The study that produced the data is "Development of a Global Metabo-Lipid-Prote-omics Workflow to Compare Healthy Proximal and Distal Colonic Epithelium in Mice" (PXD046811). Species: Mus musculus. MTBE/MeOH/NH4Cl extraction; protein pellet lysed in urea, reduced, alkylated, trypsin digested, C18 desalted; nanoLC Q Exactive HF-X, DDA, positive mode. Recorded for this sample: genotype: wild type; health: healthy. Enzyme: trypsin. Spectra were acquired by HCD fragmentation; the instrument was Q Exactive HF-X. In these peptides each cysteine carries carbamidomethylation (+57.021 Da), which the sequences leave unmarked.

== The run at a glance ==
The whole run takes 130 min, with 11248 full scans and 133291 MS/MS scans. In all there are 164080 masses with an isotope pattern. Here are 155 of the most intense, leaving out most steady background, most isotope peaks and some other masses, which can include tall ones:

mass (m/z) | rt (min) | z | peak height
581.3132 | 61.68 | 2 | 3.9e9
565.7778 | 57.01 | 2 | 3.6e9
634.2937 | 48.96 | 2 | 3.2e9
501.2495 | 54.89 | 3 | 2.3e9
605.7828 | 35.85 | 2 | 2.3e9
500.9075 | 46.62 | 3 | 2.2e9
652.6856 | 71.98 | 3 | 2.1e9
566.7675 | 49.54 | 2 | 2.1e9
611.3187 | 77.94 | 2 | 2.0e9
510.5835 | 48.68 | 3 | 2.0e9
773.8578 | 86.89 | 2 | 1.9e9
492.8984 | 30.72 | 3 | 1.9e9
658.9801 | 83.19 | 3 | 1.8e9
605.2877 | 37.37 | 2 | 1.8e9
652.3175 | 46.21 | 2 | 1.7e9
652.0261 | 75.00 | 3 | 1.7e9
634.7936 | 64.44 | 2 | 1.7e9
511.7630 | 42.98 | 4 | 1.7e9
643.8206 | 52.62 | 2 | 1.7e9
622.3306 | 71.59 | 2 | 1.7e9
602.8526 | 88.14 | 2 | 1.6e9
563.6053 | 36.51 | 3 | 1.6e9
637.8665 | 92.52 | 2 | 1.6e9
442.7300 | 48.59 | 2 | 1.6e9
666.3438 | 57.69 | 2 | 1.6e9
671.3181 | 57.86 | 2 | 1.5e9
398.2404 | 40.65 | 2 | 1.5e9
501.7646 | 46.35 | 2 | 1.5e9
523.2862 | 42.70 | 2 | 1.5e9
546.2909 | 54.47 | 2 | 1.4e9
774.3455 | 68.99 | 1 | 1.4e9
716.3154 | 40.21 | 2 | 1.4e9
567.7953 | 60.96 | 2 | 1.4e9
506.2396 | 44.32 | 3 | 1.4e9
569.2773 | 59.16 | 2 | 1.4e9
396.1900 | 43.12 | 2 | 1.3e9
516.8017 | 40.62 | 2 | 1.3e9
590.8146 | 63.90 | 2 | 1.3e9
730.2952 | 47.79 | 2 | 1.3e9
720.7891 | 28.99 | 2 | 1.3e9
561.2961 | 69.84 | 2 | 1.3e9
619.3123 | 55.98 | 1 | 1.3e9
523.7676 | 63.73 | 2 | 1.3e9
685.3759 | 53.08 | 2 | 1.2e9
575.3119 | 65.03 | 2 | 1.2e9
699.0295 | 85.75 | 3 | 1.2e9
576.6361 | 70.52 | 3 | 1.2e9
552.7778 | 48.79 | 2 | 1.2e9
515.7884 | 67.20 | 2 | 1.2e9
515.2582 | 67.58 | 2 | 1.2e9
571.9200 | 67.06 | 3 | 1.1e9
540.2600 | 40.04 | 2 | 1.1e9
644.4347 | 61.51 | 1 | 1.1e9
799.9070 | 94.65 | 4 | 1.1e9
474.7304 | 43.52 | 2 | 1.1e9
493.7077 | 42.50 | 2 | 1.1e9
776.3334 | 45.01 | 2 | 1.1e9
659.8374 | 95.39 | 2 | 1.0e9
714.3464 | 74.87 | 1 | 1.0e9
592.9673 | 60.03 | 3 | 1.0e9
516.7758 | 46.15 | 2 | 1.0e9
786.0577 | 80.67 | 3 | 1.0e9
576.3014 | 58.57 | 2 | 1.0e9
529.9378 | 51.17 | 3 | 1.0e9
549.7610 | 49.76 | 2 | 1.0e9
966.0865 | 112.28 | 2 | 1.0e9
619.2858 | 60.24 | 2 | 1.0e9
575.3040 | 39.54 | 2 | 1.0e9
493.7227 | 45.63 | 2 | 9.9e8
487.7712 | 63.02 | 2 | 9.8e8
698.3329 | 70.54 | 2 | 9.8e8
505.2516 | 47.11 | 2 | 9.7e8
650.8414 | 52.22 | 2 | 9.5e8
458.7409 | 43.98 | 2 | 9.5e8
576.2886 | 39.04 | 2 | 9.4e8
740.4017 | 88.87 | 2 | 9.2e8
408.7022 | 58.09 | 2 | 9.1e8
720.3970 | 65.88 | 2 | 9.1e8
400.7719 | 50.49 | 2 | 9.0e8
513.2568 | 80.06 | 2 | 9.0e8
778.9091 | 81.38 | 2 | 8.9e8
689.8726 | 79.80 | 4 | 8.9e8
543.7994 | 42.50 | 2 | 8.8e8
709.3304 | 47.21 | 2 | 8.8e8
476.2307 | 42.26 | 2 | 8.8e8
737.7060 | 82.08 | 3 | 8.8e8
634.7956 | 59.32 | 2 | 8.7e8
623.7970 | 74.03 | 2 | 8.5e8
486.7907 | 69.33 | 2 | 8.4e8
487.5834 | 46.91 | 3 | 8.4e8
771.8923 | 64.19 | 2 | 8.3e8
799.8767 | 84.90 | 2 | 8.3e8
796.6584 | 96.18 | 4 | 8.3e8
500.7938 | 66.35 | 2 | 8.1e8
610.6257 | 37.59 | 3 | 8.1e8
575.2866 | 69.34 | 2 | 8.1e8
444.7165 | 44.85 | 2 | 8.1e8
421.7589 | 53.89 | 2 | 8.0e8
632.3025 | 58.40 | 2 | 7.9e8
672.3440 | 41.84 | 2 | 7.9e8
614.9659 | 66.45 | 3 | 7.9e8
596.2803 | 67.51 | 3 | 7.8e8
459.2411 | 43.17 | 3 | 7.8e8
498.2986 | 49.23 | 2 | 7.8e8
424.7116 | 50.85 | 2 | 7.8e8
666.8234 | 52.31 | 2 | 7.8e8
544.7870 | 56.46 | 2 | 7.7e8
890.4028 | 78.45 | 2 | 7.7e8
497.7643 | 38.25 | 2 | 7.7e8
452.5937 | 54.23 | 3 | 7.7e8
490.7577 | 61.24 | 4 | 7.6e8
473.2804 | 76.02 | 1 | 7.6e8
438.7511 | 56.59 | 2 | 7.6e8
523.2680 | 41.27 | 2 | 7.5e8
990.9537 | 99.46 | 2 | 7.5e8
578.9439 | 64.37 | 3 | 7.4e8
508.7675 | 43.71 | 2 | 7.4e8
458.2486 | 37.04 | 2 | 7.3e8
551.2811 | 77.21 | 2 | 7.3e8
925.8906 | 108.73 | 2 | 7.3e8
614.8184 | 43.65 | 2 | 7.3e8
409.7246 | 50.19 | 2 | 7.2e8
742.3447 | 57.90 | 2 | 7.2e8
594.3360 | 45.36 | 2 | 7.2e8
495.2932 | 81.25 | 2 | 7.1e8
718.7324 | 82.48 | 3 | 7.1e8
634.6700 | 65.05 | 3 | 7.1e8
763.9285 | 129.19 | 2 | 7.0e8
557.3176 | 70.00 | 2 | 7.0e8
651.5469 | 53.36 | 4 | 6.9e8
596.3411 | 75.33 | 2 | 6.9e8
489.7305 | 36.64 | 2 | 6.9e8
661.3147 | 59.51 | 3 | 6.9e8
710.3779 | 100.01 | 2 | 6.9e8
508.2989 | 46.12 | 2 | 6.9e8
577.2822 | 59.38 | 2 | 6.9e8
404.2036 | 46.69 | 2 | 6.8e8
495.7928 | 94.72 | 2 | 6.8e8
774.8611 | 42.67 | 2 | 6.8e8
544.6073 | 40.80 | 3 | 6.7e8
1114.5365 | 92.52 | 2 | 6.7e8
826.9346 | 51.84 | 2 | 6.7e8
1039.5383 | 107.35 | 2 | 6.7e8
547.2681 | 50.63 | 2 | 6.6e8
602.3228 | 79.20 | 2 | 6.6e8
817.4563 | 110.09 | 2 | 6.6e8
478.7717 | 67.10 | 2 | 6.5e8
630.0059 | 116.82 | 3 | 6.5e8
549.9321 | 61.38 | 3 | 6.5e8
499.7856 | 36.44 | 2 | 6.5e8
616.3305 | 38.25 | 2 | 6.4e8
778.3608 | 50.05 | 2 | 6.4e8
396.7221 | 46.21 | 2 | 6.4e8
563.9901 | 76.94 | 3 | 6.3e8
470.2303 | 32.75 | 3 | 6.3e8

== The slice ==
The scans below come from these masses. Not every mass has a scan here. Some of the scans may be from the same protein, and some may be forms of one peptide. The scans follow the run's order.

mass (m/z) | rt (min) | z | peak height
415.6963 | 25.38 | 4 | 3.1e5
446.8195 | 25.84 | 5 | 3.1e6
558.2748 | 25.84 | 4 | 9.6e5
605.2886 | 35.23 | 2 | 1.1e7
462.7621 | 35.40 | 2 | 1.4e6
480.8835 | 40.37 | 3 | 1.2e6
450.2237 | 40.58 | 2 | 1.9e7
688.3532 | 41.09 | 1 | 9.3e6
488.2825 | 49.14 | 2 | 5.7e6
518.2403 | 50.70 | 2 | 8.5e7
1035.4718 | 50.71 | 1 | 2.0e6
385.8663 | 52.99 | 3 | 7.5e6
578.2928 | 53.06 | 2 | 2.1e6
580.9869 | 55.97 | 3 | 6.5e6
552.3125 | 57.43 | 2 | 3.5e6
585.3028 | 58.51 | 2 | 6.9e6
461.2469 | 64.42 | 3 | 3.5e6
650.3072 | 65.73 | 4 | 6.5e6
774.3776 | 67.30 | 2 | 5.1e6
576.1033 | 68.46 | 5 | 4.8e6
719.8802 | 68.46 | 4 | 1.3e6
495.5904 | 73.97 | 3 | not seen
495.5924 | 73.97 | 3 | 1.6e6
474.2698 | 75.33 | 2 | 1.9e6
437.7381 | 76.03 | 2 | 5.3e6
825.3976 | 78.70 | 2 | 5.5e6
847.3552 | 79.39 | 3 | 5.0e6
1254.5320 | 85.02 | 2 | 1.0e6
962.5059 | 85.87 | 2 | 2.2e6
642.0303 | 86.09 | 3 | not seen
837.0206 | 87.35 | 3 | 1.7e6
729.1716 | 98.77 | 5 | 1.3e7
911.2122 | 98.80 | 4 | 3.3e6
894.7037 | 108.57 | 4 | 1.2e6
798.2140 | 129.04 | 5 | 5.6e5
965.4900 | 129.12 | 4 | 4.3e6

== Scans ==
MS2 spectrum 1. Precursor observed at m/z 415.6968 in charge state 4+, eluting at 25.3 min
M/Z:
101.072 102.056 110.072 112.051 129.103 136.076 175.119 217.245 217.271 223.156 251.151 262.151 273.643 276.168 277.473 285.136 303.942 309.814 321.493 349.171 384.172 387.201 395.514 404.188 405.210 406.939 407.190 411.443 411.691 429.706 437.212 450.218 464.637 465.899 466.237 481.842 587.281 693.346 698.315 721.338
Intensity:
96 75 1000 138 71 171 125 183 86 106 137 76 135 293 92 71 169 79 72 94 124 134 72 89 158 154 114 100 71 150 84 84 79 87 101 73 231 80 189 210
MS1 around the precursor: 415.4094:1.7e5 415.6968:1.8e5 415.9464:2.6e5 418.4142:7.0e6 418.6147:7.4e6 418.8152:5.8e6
Potential peptides: {"HLEGHFHSQQ[Ammonia-loss]AETR": 0.55, "HLEGHFHSQ[Ammonia-loss]QAETR": 0.15}
From: Insulin-like peptide INSL5 (Insl5, Q9WUG6), if the peptide is right
Peak identities under the best match: [(110.072, "H immonium"), (276.168, "y2"), (587.281, "y5"), (721.338, "b6"), (698.315, "y6-NH3"), (405.210, "y3"), (429.706, "b7²⁺"), (251.151, "b2"), (387.201, "y3-H2O"), (175.119, "y1"), (223.156, "a2"), (411.443, "p-NH3⁴⁺"), (101.072, "Q immonium"), (349.171, "y6-H2O²⁺"), (437.212, "b4"), (693.346, "a6"), (102.056, "E immonium"), (395.514, "b10³⁺"), (285.136, "y5-H2O²⁺"), (411.691, "p-NH3⁴⁺ M+1")]

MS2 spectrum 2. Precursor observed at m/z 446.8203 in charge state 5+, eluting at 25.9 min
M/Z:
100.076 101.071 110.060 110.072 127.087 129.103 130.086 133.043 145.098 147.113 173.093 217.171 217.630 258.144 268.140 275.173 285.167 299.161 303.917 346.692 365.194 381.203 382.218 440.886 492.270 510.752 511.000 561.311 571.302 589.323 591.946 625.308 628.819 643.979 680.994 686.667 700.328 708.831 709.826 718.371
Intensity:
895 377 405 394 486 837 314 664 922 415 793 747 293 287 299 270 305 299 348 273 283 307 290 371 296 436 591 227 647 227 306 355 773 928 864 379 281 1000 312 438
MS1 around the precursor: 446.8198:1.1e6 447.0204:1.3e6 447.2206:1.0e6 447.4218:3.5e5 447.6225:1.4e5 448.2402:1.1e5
Potential peptides: {"ATQRPPYCDGTHKSEQVQK": 0.99}
From: CDGSH iron-sulfur domain-containing protein 3, mitochondrial (Cisd3, B1AR13)
Peak identities: [(708.831, "y12²⁺"), (643.979, "y16³⁺"), (145.098, "a2"), (129.103, "y1-H2O"), (173.093, "b2"), (628.819, "y11²⁺"), (133.043, "C(cam) immonium"), (571.302, "y10²⁺"), (718.371, "y6"), (147.113, "y1"), (110.072, "H immonium"), (686.667, "y17³⁺"), (101.071, "Q immonium"), (130.086, "y1-NH3"), (381.203, "y10³⁺"), (591.946, "y15³⁺"), (285.167, "int(QR)"), (492.270, "y8²⁺"), (382.218, "int(QRP)"), (258.144, "y2-NH3"), (700.328, "y12-NH3²⁺"), (275.173, "y2")]

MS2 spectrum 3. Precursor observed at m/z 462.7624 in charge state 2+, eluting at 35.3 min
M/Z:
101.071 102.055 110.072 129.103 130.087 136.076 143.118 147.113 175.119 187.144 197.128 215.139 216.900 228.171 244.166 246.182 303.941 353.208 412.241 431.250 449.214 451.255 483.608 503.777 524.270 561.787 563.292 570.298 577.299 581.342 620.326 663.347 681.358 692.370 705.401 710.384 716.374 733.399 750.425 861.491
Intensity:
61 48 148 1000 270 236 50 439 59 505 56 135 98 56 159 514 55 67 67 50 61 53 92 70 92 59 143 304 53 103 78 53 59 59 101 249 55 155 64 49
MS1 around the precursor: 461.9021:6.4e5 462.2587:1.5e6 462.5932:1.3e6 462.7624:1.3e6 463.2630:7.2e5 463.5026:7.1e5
Potential peptides: {"TLEHSLPK": 0.99}
From: Insulin-like peptide INSL5 (Insl5, Q9WUG6)
Peak identities: [(129.103, "y1-H2O"), (187.144, "a2"), (147.113, "y1"), (130.087, "y1-NH3"), (710.384, "y6"), (244.166, "y2"), (110.072, "H immonium"), (215.139, "b2"), (581.342, "y5"), (412.241, "y7²⁺"), (681.358, "b6"), (692.370, "y6-H2O"), (197.128, "b2-H2O"), (663.347, "b6-H2O"), (102.055, "E immonium")]

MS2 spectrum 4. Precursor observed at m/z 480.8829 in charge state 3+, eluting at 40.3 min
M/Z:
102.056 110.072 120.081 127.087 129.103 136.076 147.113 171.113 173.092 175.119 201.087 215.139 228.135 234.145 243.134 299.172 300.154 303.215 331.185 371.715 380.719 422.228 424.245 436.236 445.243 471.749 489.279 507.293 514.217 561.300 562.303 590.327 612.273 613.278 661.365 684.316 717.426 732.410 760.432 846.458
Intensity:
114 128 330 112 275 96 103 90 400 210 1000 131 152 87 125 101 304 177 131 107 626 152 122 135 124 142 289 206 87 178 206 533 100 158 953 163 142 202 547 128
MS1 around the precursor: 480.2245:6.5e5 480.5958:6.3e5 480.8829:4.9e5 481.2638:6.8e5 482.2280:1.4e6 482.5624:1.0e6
Potential peptides: {"VWQPHSCMMHK": 0.60}
From: N-acetylneuraminate (7)9-O-acetyltransferase (Casd1, Q7TN73), if the peptide is right
Peak identities: [(129.103, "y1-H2O"), (110.072, "H immonium"), (147.113, "y1"), (514.217, "y8²⁺")]

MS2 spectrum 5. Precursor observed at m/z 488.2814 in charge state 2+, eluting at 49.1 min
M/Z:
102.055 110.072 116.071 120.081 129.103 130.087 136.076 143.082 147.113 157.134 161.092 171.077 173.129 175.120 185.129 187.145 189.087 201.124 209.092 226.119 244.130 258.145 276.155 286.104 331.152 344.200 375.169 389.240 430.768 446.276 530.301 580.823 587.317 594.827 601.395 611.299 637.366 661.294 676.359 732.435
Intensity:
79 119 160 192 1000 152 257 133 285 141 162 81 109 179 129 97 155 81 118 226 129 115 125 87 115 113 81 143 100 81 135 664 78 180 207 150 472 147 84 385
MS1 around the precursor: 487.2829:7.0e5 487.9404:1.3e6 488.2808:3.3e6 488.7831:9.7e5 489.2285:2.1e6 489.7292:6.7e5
Potential peptides: {"DKMLVIEK": 0.90}
Peak identities: [(129.103, "y1-H2O"), (732.435, "y6"), (147.113, "y1"), (226.119, "b2-H2O"), (601.395, "y5"), (130.087, "y1-NH3"), (389.240, "y3"), (244.130, "b2"), (276.155, "y2"), (258.145, "y2-H2O"), (344.200, "int(MLV)"), (430.768, "y7²⁺"), (375.169, "b3"), (102.055, "E immonium"), (587.317, "b5")]

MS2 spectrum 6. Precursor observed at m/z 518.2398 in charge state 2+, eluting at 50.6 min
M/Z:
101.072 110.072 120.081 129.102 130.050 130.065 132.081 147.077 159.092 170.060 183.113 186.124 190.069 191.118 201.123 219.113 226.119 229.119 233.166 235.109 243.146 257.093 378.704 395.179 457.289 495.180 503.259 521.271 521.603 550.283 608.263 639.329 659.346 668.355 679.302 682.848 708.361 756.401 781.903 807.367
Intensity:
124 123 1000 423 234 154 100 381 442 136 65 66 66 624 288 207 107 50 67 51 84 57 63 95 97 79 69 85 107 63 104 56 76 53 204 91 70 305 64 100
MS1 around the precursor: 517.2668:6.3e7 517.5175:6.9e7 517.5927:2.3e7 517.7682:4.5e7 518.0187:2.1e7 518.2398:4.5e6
Potential peptides: {"DLQALCCR": 0.90}
From: Insulin-like peptide INSL5 (Insl5, Q9WUG6)
Peak identities: [(201.123, "a2"), (679.302, "y5"), (101.072, "Q immonium"), (608.263, "y4"), (807.367, "y6"), (495.180, "y3"), (229.119, "b2")]

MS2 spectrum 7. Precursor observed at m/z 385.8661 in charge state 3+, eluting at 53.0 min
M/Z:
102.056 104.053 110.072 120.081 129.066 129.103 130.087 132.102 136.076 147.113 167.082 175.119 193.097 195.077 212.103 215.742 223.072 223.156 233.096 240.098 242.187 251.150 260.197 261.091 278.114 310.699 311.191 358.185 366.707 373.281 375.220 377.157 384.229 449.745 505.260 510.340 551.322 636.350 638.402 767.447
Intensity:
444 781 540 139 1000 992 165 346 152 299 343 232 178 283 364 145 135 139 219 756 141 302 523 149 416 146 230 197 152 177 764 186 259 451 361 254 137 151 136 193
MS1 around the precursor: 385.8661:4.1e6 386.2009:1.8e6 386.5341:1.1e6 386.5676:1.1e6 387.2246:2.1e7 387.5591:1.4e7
Potential peptides: {"EQMEQHLKL": 0.99}
From: Medium-chain acyl-CoA ligase ACSF2, mitochondrial (Acsf2, Q8VCW8)
Peak identities: [(104.053, "M immonium"), (375.220, "y6-H2O²⁺"), (240.098, "b2-H2O"), (110.072, "H immonium"), (260.197, "y2"), (449.745, "y7²⁺"), (102.056, "a1"), (505.260, "y8-NH3²⁺"), (132.102, "y1"), (251.150, "int(HL)"), (384.229, "y6²⁺"), (510.340, "y4"), (311.191, "y5-NH3²⁺"), (233.096, "int(ME-CO)"), (767.447, "y6"), (373.281, "y3"), (261.091, "int(ME)"), (242.187, "y2-H2O"), (223.156, "int(HL-CO)"), (638.402, "y5")]

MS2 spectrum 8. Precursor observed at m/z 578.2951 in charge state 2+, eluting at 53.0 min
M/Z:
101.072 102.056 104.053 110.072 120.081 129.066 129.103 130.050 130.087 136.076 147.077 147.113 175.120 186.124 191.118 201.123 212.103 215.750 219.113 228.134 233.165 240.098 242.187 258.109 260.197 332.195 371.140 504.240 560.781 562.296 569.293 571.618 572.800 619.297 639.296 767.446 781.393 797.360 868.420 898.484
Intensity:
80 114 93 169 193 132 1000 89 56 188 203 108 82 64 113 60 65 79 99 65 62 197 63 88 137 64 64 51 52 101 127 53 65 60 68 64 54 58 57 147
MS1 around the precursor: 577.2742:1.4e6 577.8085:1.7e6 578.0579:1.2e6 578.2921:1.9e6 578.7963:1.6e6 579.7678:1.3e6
Potential peptides: {"EQMEQHLKL": 0.90}
From: Medium-chain acyl-CoA ligase ACSF2, mitochondrial (Acsf2, Q8VCW8)
Peak identities: [(240.098, "b2-H2O"), (110.072, "H immonium"), (898.484, "y7"), (260.197, "y2"), (569.293, "p-H2O²⁺"), (102.056, "a1"), (104.053, "M immonium"), (258.109, "b2"), (101.072, "Q immonium"), (767.446, "y6"), (371.140, "b3-H2O"), (242.187, "y2-H2O"), (504.240, "b8-NH3²⁺")]

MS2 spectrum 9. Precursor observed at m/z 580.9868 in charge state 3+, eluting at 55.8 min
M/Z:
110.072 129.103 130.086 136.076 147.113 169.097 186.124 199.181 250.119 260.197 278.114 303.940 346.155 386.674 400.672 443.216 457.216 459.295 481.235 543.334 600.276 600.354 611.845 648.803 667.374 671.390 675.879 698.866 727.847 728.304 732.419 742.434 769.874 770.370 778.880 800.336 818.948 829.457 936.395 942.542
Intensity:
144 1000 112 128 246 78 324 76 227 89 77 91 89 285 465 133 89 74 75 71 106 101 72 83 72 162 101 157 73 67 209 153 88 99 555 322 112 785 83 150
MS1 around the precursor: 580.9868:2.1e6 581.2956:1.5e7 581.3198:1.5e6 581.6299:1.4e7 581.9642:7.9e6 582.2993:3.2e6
Potential peptides: {"NYLQLLDRHEPSKK": 0.90}
From: Insulin-like peptide INSL5 (Insl5, Q9WUG6)
Peak identities: [(129.103, "y1-H2O"), (147.113, "y1"), (250.119, "a2"), (732.419, "y12²⁺"), (110.072, "H immonium"), (136.076, "Y immonium"), (130.086, "y1-NH3"), (675.879, "y11²⁺"), (278.114, "b2"), (459.295, "y4"), (611.845, "y10²⁺"), (667.374, "y11-NH3²⁺")]
Likely co-fragmented peptide: GKCTTDHISAAGPWLK (3+), giving b2 186.124, y2 260.197, b3 346.155, y4 543.334, y5 600.354, y6 671.390, b7 800.336, y8 829.457, y9 942.542

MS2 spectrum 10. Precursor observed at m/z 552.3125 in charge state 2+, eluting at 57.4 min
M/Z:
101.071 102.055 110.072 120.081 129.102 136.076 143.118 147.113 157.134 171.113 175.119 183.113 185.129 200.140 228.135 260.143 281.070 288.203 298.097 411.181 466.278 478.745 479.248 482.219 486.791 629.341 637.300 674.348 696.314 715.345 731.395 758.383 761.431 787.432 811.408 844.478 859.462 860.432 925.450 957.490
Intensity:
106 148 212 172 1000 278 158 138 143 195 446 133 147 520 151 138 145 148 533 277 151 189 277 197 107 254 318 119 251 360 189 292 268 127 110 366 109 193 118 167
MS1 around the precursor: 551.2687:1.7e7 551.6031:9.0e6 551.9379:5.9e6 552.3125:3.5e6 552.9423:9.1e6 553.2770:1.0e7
Potential peptides: {"MKIELDQVK": 0.90}
From: Coiled-coil domain-containing protein 90B, mitochondrial (Ccdc90b, Q8C3X2)
Peak identities: [(129.102, "y1-H2O"), (844.478, "y7"), (731.395, "y6"), (102.055, "E immonium"), (260.143, "b2"), (147.113, "y1"), (486.791, "y8²⁺"), (101.071, "Q immonium")]
Likely co-fragmented peptide: CHLAVDPTEYYKR (3+), giving y1 175.119, b2 298.097, b3 411.181, y3 466.278, b4 482.219, y4 629.341, b6 696.314, y5 758.383

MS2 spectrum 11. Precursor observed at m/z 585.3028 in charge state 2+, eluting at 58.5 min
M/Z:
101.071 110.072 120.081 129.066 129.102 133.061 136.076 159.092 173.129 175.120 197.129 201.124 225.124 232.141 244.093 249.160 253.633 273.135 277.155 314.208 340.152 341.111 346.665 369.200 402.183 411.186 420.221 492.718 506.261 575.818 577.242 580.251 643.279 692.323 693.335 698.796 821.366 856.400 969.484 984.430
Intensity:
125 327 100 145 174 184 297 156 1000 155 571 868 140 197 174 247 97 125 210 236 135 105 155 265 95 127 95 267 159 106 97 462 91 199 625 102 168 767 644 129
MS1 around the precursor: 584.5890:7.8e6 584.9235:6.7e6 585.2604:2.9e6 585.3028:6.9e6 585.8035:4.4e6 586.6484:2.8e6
Potential peptides: {"TVIYICASSR": 0.99}
From: Insulin-like peptide INSL5 (Insl5, Q9WUG6)
Peak identities: [(173.129, "a2"), (201.124, "b2"), (856.400, "y7"), (969.484, "y8"), (693.335, "y6"), (580.251, "y5"), (136.076, "Y immonium"), (249.160, "int(IY-CO)"), (314.208, "b3"), (277.155, "int(IY)"), (175.120, "y1"), (420.221, "y4")]

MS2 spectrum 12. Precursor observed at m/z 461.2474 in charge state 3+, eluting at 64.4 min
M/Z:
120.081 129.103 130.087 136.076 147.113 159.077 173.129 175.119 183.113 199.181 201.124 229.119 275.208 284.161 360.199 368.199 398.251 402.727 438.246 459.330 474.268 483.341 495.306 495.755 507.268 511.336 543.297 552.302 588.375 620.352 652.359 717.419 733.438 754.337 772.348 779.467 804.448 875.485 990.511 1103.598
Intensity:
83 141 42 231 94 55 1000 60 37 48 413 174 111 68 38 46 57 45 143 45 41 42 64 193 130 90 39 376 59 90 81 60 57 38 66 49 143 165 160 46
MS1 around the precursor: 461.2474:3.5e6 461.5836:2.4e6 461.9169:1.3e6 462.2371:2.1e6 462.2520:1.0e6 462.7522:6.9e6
Potential peptides: {"YNDPIYVKLEK": 0.90}
From: AP-1 complex subunit beta-1 (Ap1b1, O35643) (or a close relative)
Peak identities: [(136.076, "Y immonium"), (129.103, "y1-H2O"), (147.113, "y1"), (495.306, "y8²⁺"), (779.467, "y6"), (130.087, "y1-NH3")]
Likely co-fragmented peptide: STLLFGQR (2+), giving y1 175.119, y3 360.199, y4 507.268, y5 620.352, y6 733.438

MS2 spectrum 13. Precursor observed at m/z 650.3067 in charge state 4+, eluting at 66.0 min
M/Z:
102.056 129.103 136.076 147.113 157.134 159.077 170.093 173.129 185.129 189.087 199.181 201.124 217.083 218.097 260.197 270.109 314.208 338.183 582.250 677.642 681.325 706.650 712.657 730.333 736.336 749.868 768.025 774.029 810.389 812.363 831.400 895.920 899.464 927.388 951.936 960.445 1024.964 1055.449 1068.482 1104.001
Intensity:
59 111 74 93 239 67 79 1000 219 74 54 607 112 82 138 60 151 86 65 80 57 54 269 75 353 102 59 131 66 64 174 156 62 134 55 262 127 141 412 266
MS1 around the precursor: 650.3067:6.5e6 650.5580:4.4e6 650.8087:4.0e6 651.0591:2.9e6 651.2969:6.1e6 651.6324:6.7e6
Potential peptides: no confident match
Seems to contain ions of: NMQDMVEDYR (2+), giving y2 338.183, y4 582.250, y5 681.325, y6 812.363, y7 927.388, y8 1055.449

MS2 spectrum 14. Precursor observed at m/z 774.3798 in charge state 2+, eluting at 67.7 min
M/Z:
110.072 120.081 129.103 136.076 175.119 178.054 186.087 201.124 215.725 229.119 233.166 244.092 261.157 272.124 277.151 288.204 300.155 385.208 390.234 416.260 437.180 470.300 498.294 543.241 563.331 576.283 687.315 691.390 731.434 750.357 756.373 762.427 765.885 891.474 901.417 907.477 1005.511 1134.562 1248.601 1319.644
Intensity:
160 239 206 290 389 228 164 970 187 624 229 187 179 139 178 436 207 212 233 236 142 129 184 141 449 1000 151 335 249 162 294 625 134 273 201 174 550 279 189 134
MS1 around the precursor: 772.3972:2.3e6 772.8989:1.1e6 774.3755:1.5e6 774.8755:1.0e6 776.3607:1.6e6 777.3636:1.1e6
Potential peptides: {"DIANENEAQFQIR": 0.99}
From: AP-1 complex subunit beta-1 (Ap1b1, O35643)
Peak identities: [(201.124, "a2"), (762.427, "y6"), (229.119, "b2"), (1005.511, "y8"), (563.331, "y4"), (288.204, "y2"), (175.119, "y1"), (691.390, "y5"), (1134.562, "y9"), (891.474, "y7"), (120.081, "F immonium"), (416.260, "y3"), (300.155, "b3"), (1248.601, "y10"), (244.092, "int(NE)"), (186.087, "int(AN)"), (543.241, "b5"), (1319.644, "y11")]

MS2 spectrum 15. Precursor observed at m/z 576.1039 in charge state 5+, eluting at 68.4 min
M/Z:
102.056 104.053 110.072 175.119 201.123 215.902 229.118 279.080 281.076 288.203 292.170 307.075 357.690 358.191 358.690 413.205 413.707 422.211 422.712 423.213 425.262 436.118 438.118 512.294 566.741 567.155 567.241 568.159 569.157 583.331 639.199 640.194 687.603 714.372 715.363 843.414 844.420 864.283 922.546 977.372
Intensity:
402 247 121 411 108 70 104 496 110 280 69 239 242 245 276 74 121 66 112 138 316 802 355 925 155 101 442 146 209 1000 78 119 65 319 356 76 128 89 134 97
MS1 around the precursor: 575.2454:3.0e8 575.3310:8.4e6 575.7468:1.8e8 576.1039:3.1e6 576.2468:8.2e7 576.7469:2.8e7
Potential peptides: {"LQGLNKPVYHQLSDCGDHVVIINTR": 0.60}
From: Large ribosomal subunit protein uL13m (Mrpl13, Q9D1P0), if the peptide is right
Peak identities: [(175.119, "y1"), (110.072, "H immonium")]

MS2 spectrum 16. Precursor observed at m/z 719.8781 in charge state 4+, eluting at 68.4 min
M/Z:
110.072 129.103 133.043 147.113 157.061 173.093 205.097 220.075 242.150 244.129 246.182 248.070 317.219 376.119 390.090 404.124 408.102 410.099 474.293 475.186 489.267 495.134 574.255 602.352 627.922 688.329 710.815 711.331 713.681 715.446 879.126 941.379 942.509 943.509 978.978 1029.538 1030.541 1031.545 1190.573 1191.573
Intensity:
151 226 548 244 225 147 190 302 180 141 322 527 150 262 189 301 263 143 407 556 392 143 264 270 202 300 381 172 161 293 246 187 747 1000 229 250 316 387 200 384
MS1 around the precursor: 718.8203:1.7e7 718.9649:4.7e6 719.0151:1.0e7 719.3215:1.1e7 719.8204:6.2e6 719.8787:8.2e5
Potential peptides: {"LQGLNKPVYHQLSDCGDHVVIINTR": 0.60}
From: Large ribosomal subunit protein uL13m (Mrpl13, Q9D1P0), if the peptide is right
Peak identities: [(133.043, "C(cam) immonium"), (688.329, "b18³⁺"), (715.446, "y6"), (879.126, "y23³⁺"), (242.150, "b2"), (110.072, "H immonium")]
Likely co-fragmented peptide: CSCSPGWIGDGIK (2+), giving y1 147.113, b2 248.070, y3 317.219, b3 408.102, y5 489.267, b4 495.134, y6 602.352, y9 942.509, y10 1029.538

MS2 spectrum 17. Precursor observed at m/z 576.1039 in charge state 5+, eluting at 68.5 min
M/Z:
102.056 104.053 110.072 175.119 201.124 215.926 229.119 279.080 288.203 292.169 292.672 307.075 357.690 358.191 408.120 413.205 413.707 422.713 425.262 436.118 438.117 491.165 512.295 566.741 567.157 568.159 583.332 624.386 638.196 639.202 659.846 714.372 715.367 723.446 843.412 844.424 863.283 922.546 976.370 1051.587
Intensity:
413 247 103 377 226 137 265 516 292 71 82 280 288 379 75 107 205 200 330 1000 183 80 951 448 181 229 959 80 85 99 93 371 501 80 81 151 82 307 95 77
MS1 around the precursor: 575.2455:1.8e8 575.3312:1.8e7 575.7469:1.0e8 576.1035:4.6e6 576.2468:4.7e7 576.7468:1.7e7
Potential peptides: {"LQGLNKPVYHQLSDCGDHVVIINTR": 0.60}
From: Large ribosomal subunit protein uL13m (Mrpl13, Q9D1P0), if the peptide is right
Peak identities: [(175.119, "y1"), (110.072, "H immonium")]

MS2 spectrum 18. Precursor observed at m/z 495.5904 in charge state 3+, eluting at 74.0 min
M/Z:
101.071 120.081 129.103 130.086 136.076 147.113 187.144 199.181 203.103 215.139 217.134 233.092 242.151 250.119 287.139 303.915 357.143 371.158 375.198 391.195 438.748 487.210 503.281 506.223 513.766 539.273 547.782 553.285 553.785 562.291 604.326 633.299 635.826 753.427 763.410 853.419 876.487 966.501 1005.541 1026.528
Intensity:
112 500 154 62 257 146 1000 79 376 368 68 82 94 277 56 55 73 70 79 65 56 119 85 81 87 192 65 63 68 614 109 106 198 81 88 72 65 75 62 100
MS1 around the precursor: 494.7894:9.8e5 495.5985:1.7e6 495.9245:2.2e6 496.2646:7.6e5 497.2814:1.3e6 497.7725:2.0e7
Against scan 9, this peptide measures about 256.19 Da lighter. Moved by the same mass, divided by the ion's charge: that scan's y4 to 203.103 (y2 here), y11²⁺ to 547.782 (y9²⁺ here), y12²⁺ to 604.326 (y10²⁺ here).
Potential peptides: {"NYLQLLDRHEPS": 0.80}
From: Insulin-like peptide INSL5 (Insl5, Q9WUG6), if the peptide is right
Peak identities: [(203.103, "y2"), (250.119, "a2"), (136.076, "Y immonium"), (539.273, "y9-NH3²⁺"), (101.071, "Q immonium"), (604.326, "y10²⁺"), (966.501, "y8"), (853.419, "y7"), (391.195, "b3"), (547.782, "y9²⁺")]

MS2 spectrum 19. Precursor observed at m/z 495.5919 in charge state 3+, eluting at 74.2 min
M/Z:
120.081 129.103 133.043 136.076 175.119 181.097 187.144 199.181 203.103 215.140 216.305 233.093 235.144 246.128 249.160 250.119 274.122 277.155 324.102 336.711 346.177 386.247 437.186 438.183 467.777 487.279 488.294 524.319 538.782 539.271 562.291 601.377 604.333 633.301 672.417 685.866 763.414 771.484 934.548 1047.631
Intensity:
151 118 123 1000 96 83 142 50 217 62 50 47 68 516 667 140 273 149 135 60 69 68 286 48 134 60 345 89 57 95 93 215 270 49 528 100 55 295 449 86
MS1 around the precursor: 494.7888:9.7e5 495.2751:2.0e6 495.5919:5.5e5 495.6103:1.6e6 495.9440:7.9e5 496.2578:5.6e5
Potential peptides: {"NYLQLLDRHEPS": 0.30}
From: Insulin-like peptide INSL5 (Insl5, Q9WUG6), if the peptide is right
Peak identities: [(136.076, "Y immonium"), (604.333, "y10²⁺"), (203.103, "y2"), (250.119, "a2"), (685.866, "y11²⁺"), (539.271, "y9-NH3²⁺"), (538.782, "y9-H2O²⁺")]

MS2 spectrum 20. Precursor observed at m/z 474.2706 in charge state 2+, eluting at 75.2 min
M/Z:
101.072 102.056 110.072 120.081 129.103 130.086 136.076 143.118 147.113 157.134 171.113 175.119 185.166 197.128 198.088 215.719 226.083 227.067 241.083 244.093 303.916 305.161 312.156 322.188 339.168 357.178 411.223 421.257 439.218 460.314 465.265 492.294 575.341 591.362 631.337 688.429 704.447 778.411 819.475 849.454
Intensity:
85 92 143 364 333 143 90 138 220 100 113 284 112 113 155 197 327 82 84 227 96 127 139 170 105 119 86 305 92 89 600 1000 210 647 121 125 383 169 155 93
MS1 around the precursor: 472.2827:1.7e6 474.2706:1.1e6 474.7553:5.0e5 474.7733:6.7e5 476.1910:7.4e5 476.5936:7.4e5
Potential peptides: {"QDIVAVFR": 0.99}
From: Large ribosomal subunit protein uL10m (Mrpl10, Q3TBW2)
Peak identities: [(492.294, "y4"), (591.362, "y5"), (465.265, "p-H2O²⁺"), (704.447, "y6"), (120.081, "F immonium"), (226.083, "b2-H2O"), (421.257, "y3"), (175.119, "y1"), (244.093, "b2"), (322.188, "y2"), (819.475, "y7"), (143.118, "int(VA-CO)"), (305.161, "y2-NH3"), (357.178, "b3"), (171.113, "int(VA)"), (339.168, "b3-H2O"), (439.218, "b4-NH3"), (101.072, "a1"), (227.067, "b2-NH3")]

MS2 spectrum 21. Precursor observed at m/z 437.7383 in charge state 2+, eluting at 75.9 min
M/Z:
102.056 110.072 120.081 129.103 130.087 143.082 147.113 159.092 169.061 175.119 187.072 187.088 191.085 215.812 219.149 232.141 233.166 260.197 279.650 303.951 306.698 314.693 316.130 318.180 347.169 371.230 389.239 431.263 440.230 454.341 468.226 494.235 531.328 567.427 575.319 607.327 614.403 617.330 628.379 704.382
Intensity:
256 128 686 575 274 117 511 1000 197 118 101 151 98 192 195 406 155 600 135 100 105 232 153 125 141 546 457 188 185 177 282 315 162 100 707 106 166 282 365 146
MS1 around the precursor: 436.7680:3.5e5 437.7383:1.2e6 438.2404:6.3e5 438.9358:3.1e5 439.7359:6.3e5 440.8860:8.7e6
Potential peptides: {"EGLWELK": 0.98}
From: Insulin-like peptide INSL5 (Insl5, Q9WUG6)
Peak identities: [(159.092, "W immonium"), (575.319, "y4"), (260.197, "y2"), (129.103, "y1-H2O"), (371.230, "y3-H2O"), (147.113, "y1"), (389.239, "y3"), (468.226, "b4-H2O"), (130.087, "y1-NH3"), (102.056, "a1"), (169.061, "b2-H2O"), (316.130, "int(WE)"), (279.650, "y4-NH3²⁺"), (187.072, "b2")]

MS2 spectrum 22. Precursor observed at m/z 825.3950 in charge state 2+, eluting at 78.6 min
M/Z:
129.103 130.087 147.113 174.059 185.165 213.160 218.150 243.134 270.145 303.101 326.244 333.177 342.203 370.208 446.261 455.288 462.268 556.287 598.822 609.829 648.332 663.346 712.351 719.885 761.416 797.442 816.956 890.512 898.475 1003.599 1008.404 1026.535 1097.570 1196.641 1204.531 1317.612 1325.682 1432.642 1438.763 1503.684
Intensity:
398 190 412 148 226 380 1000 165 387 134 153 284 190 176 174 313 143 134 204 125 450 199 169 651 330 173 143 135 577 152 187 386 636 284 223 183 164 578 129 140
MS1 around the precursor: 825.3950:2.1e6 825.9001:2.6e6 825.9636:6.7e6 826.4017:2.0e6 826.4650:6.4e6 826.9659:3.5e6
Potential peptides: {"[Acetyl]-MEESGFREPVLDAK": 0.99}
From: COMM domain-containing protein 6 (Commd6, Q3V4B5)
Peak identities: [(218.150, "y2"), (1432.642, "b12"), (147.113, "y1"), (129.103, "y1-H2O"), (333.177, "y3"), (1204.531, "b10"), (130.087, "y1-NH3"), (1008.404, "b8"), (1317.612, "b11"), (446.261, "y4"), (174.059, "b1"), (1503.684, "b13"), (303.101, "b2"), (609.829, "y11²⁺")]
Likely co-fragmented peptide: LVLEVAQHLGESTVR (2+), giving b2 213.160, b3 326.244, b4 455.288, y4 462.268, y6 648.332, y7 761.416, b8 890.512, y8 898.475, b9 1003.599, y9 1026.535, y10 1097.570, y11 1196.641, y12 1325.682, y13 1438.763

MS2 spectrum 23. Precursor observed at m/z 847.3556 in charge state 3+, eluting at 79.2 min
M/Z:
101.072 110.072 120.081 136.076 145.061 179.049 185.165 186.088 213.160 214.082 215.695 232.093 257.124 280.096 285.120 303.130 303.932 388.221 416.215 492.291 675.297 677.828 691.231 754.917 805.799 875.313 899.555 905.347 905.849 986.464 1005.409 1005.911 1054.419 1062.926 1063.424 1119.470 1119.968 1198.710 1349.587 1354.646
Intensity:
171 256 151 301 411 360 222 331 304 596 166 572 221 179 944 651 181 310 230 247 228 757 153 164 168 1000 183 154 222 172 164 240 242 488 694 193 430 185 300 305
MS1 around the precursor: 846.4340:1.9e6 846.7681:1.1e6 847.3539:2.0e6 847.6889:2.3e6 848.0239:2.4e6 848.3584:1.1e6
Potential peptides: {"SGSAIDSISLHW[Dioxidation]DTYPSHCNTC": 0.35}
From: Zymogen granule membrane protein 16 (Zg16, Q8K0C5), if the peptide is right
Peak identities: [(875.313, "y7"), (285.120, "b4-H2O"), (1063.424, "y17²⁺ M+1"), (303.130, "b4"), (214.082, "b3-H2O"), (232.093, "b3"), (1062.926, "y17²⁺"), (1119.968, "y18²⁺ M+1"), (145.061, "b2"), (179.049, "y1"), (388.221, "a5"), (136.076, "Y immonium"), (110.072, "H immonium"), (1054.419, "y17-NH3²⁺"), (1005.911, "y16²⁺ M+1"), (416.215, "b5"), (905.849, "y14²⁺ M+1"), (1119.470, "y18²⁺"), (280.096, "y2"), (1005.409, "y16²⁺"), (905.347, "y14²⁺"), (691.231, "y5")]

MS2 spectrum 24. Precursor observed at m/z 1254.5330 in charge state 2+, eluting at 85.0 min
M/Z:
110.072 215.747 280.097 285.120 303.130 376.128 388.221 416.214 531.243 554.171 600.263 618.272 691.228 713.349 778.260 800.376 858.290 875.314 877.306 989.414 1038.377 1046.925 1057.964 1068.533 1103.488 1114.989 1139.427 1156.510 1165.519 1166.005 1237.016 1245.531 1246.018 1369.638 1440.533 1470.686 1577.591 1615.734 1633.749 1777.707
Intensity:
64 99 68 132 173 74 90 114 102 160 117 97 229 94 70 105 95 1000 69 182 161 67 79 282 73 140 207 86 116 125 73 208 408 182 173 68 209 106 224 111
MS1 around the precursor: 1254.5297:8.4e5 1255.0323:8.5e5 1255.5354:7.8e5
Potential peptides: {"SGSAIDSISLHWDTYPSHCNTC": 0.99}
From: Zymogen granule membrane protein 16 (Zg16, Q8K0C5)
Peak identities: [(875.314, "y7"), (1246.018, "p-NH3²⁺"), (1068.533, "b11"), (691.228, "y5"), (1633.749, "b15"), (1577.591, "y12"), (1245.531, "p-H2O²⁺"), (1139.427, "y9"), (989.414, "y16²⁺"), (1369.638, "b13"), (1440.533, "y11"), (303.130, "b4"), (1038.377, "y8"), (554.171, "y4"), (1114.989, "b20²⁺"), (285.120, "b4-H2O"), (600.263, "b7-H2O"), (1165.519, "b21²⁺"), (416.214, "b5"), (1777.707, "y14"), (1615.734, "b15-H2O"), (800.376, "b9-H2O"), (531.243, "b6"), (618.272, "b7"), (858.290, "y7-NH3"), (713.349, "b8-H2O"), (388.221, "a5"), (1156.510, "b21-H2O²⁺"), (1057.964, "b19²⁺"), (376.128, "y3-H2O"), (778.260, "y6"), (280.097, "y2"), (1470.686, "b14"), (1046.925, "y17²⁺"), (110.072, "H immonium")]

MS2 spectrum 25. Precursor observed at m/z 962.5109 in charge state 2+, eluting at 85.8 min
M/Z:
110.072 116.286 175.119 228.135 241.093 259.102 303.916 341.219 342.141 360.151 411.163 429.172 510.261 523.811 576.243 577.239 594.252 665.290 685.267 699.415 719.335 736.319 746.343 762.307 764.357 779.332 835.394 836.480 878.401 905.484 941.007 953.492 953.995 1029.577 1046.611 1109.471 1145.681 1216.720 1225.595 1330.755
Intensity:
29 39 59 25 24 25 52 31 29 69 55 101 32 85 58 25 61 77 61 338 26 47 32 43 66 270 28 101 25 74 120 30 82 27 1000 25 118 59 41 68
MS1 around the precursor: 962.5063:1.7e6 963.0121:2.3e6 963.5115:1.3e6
Potential peptides: {"[Carbamyl]-ASGTSFNAVPLHPNTVLR": 0.85}
From: Zymogen granule membrane protein 16 (Zg16, Q8K0C5)
Peak identities: [(1046.611, "y9"), (699.415, "y6"), (779.332, "b8"), (1145.681, "y10"), (429.172, "b5-H2O"), (836.480, "y7"), (523.811, "y9²⁺"), (953.995, "p-NH3²⁺"), (905.484, "y17²⁺"), (360.151, "b4"), (1330.755, "y12"), (594.252, "b6"), (175.119, "y1"), (1216.720, "y11"), (576.243, "b6-H2O"), (762.307, "b8-NH3"), (1225.595, "b12"), (953.492, "p-H2O²⁺"), (342.141, "b4-H2O"), (110.072, "H immonium"), (1029.577, "y9-NH3"), (259.102, "b3"), (878.401, "b9"), (241.093, "b3-H2O")]

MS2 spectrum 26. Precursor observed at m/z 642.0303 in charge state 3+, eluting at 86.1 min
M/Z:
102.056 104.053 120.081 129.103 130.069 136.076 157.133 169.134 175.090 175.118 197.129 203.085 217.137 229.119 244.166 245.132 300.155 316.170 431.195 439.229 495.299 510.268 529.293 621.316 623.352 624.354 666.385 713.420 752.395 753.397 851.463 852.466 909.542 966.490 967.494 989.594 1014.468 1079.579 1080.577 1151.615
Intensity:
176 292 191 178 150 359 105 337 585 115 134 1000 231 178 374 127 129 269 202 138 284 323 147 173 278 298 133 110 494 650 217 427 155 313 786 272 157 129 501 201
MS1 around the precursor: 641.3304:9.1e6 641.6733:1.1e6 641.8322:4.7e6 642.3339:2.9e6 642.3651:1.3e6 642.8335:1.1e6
Potential peptides: {"LMAITEYIPPKPAINPR": 0.90}
From: Large ribosomal subunit protein uL10m (Mrpl10, Q3TBW2)
Peak identities: [(136.076, "Y immonium"), (104.053, "M immonium"), (495.299, "y9²⁺"), (989.594, "y9"), (316.170, "b3"), (217.137, "a2"), (102.056, "E immonium"), (245.132, "b2"), (175.118, "y1")]
Likely co-fragmented peptide: MALDVEIATYR (2+), giving b2 203.085, b4 431.195, y3 439.229, y4 510.268, y5 623.352, y6 752.395, y7 851.463, y8 966.490, y9 1079.579

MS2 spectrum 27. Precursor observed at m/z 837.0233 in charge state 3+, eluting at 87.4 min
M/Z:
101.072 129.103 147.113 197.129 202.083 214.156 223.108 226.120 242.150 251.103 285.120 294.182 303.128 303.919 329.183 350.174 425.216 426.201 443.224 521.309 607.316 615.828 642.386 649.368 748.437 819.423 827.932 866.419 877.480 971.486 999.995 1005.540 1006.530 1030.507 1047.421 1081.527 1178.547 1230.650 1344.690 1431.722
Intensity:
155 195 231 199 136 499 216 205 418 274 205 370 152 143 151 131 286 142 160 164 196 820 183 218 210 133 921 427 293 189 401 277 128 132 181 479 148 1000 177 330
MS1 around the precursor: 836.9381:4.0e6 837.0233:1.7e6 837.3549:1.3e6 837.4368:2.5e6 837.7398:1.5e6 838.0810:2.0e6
Potential peptides: {"SGSAIDSISLHWDTYPSHCN[Deamidated]TC": 0.25, "SGSAIDSISLHWDTYPSHCNTC with an M+1 precursor": 0.20}
From: Zymogen granule membrane protein 16 (Zg16, Q8K0C5), if the peptide is right
Peak identities under the best match: [(285.120, "b4-H2O"), (1047.421, "y17²⁺"), (303.128, "b4")]

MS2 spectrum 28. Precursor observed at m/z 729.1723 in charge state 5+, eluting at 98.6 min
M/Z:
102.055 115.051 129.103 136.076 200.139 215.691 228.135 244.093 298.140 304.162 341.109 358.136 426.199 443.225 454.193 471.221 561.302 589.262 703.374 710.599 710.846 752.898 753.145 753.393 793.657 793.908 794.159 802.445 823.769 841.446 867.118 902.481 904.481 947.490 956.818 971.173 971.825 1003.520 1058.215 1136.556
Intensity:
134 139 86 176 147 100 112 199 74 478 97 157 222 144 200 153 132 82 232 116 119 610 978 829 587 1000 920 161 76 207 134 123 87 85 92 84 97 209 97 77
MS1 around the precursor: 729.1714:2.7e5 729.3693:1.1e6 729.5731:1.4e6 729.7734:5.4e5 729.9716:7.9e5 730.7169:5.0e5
Potential peptides: {"GGENIYPAELEDFFLKHPQVQEAQVVGVKDER": 0.90}
From: Medium-chain acyl-CoA ligase ACSF2, mitochondrial (Acsf2, Q8VCW8)
Peak identities: [(304.162, "y2"), (703.374, "y6"), (1003.520, "y26³⁺"), (841.446, "y15²⁺"), (454.193, "b5-NH3"), (244.093, "b3"), (136.076, "Y immonium"), (802.445, "y7"), (358.136, "b4"), (471.221, "b5"), (443.225, "a5"), (115.051, "b2"), (102.055, "E immonium"), (561.302, "y15³⁺"), (341.109, "b4-NH3"), (904.481, "y23³⁺"), (947.490, "y24³⁺"), (971.173, "y25³⁺"), (823.769, "y21³⁺"), (298.140, "int(PAE)")]

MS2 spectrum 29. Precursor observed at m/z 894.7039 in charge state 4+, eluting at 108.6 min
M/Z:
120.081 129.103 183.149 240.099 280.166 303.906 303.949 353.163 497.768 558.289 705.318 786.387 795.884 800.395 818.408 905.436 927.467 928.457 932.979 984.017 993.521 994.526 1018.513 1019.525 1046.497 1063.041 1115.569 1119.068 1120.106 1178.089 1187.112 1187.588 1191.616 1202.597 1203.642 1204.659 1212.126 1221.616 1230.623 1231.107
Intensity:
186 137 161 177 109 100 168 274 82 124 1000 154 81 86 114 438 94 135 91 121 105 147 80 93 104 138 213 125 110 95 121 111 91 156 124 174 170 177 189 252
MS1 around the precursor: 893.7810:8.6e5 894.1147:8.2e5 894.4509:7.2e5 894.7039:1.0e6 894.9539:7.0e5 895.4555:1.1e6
Potential peptides: {"IKGCPTEPYFGSLSALVSQHSISPISLPCCLR with an M+1 precursor": 0.90}
From: Tensin-2 (Tns2, Q8CGB6)
Peak identities: [(705.318, "y5"), (905.436, "y7"), (353.163, "y5²⁺"), (1115.569, "y9"), (1230.623, "b23²⁺"), (120.081, "F immonium"), (1221.616, "b23-H2O²⁺"), (1202.597, "y10"), (786.387, "b7"), (1063.041, "y19²⁺"), (558.289, "y9²⁺"), (1187.112, "b22²⁺"), (984.017, "y17²⁺"), (818.408, "y6"), (1046.497, "b9"), (1178.089, "b22-H2O²⁺"), (927.467, "y16²⁺"), (1019.525, "y18²⁺"), (1191.616, "y22²⁺"), (795.884, "b15-H2O²⁺"), (1018.513, "y8")]

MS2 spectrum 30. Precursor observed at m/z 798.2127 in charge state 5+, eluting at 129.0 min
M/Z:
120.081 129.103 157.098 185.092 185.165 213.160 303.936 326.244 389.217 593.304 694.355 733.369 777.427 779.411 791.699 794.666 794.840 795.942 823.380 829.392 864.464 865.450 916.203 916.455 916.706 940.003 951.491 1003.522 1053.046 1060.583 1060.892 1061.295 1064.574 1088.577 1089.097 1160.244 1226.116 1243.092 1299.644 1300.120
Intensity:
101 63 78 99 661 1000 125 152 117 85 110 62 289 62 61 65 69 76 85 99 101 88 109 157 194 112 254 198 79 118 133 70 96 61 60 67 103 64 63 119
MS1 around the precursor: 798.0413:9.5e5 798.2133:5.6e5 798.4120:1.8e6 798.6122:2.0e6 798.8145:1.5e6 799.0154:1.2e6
Potential peptides: {"LVLPSPLYHCLGSVGGTMVSMMHGATLLLSSPSFNGKK": 0.60}
From: Medium-chain acyl-CoA ligase ACSF2, mitochondrial (Acsf2, Q8VCW8), if the peptide is right
Peak identities: [(213.160, "b2"), (185.165, "a2"), (777.427, "y7"), (951.491, "y9"), (1003.522, "y19²⁺"), (326.244, "b3"), (389.217, "y7²⁺"), (1226.116, "y24²⁺"), (864.464, "y8"), (120.081, "F immonium"), (185.092, "int(PS)"), (1064.574, "y10"), (1053.046, "y20²⁺"), (157.098, "int(VG)"), (129.103, "y1-H2O")]

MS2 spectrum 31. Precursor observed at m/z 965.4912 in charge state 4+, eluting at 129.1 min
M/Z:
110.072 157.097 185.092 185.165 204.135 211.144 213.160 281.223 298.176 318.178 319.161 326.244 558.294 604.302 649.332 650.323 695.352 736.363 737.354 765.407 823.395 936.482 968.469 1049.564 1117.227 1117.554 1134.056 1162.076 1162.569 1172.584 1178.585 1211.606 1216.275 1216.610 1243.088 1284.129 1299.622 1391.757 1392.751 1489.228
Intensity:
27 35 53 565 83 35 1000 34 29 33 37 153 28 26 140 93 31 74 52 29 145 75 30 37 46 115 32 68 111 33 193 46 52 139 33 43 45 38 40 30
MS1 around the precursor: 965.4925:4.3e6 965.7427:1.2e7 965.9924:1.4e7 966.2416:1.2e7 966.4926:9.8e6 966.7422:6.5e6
Potential peptides: {"LVLPSPLYHCLGSVGGTMVSMMHGATLLLSSPSFNGK": 0.90}
From: Medium-chain acyl-CoA ligase ACSF2, mitochondrial (Acsf2, Q8VCW8)
Peak identities: [(213.160, "b2"), (185.165, "a2"), (1178.585, "y34³⁺"), (326.244, "b3"), (823.395, "y8"), (649.332, "y6"), (1216.610, "y35³⁺ M+1"), (1117.554, "y32³⁺ M+1"), (1162.569, "y23²⁺ M+1"), (204.135, "y2"), (936.482, "y9"), (736.363, "y7"), (1162.076, "y23²⁺"), (185.092, "int(PS)"), (1216.275, "y35³⁺"), (1117.227, "y32³⁺"), (1211.606, "y24²⁺"), (1392.751, "y14 M+1"), (1391.757, "y14"), (1049.564, "y10"), (211.144, "int(LP)"), (157.097, "int(VG)"), (318.178, "y3"), (695.352, "int(PSPLYH)"), (298.176, "int(LPS)"), (558.294, "int(PSPLY)"), (110.072, "H immonium")]

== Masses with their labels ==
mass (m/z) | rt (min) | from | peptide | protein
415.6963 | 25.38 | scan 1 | HLEGHFHSQQ[Ammonia-loss]AETR (uncertain) | Insl5, if the peptide is right
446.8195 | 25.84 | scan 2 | ATQRPPYCDGTHKSEQVQK | Cisd3
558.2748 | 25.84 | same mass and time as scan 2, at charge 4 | ATQRPPYCDGTHKSEQVQK | Cisd3
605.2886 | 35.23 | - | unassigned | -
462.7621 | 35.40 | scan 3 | TLEHSLPK | Insl5
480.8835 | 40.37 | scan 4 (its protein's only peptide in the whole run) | VWQPHSCMMHK (uncertain) | Casd1, if the peptide is right (rests on one peptide)
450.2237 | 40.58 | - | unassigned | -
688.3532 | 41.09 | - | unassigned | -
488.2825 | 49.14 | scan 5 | DKMLVIEK | -
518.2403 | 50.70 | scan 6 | DLQALCCR | Insl5
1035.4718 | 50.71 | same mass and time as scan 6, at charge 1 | DLQALCCR | Insl5
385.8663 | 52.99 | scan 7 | EQMEQHLKL | Acsf2
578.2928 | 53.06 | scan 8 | EQMEQHLKL | Acsf2
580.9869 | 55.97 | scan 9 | NYLQLLDRHEPSKK | Insl5
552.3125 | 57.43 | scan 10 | MKIELDQVK | Ccdc90b
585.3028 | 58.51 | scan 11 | TVIYICASSR | Insl5
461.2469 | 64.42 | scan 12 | YNDPIYVKLEK | Ap1b1 (or a close relative)
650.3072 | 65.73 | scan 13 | unassigned | -
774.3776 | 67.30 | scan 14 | DIANENEAQFQIR | Ap1b1
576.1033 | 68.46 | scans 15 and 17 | LQGLNKPVYHQLSDCGDHVVIINTR (uncertain) | Mrpl13, if the peptide is right
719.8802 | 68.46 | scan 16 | LQGLNKPVYHQLSDCGDHVVIINTR (uncertain) | Mrpl13, if the peptide is right
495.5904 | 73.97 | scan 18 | NYLQLLDRHEPS (uncertain) | Insl5, if the peptide is right
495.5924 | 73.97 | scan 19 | NYLQLLDRHEPS (only a guess) | Insl5, if the peptide is right
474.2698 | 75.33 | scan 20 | QDIVAVFR | Mrpl10
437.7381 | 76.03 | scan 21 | EGLWELK | Insl5
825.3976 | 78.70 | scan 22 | [Acetyl]-MEESGFREPVLDAK | Commd6
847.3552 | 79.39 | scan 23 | SGSAIDSISLHW[Dioxidation]DTYPSHCNTC (only a guess) | Zg16, if the peptide is right
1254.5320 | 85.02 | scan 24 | SGSAIDSISLHWDTYPSHCNTC | Zg16
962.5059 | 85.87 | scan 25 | [Carbamyl]-ASGTSFNAVPLHPNTVLR | Zg16
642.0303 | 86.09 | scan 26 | LMAITEYIPPKPAINPR | Mrpl10
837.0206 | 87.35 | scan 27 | SGSAIDSISLHWDTYPSHCN[Deamidated]TC (only a guess) | Zg16, if the peptide is right
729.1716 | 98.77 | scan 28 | GGENIYPAELEDFFLKHPQVQEAQVVGVKDER | Acsf2
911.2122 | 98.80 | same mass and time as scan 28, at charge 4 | GGENIYPAELEDFFLKHPQVQEAQVVGVKDER | Acsf2
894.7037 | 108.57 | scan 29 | IKGCPTEPYFGSLSALVSQHSISPISLPCCLR with an M+1 precursor | Tns2
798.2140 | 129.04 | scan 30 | LVLPSPLYHCLGSVGGTMVSMMHGATLLLSSPSFNGKK (uncertain) | Acsf2, if the peptide is right
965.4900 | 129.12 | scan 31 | LVLPSPLYHCLGSVGGTMVSMMHGATLLLSSPSFNGK | Acsf2

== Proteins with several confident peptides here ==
- Scans 3, 6, 9, 11 and 21: 5 peptides of Insulin-like peptide INSL5 (Insl5, Q9WUG6). These scans cover residues 36-45, 63-84, 101-107 and 116-123 of its 135 residues. Scans 1, 18 and 19 may belong here too.
- Scans 7, 8, 28 and 31: 3 peptides of Medium-chain acyl-CoA ligase ACSF2, mitochondrial (Acsf2, Q8VCW8). These scans cover residues 303-339, 516-547 and 607-615 of its 615 residues. Scan 30 may belong here too.
- Scans 12 and 14: 2 peptides of AP-1 complex subunit beta-1 (Ap1b1, O35643). These scans cover residues 328-338 and 849-861 of its 943 residues. 1 of the peptides could also come from a close relative.
- Scans 20 and 26: 2 peptides of Large ribosomal subunit protein uL10m (Mrpl10, Q3TBW2). These scans cover residues 47-63 and 84-91 of its 262 residues.
- Scans 24 and 25: 2 peptides of Zymogen granule membrane protein 16 (Zg16, Q8K0C5). These scans cover residues 123-140 and 146-167 of its 167 residues. Scans 23 and 27 may belong here too.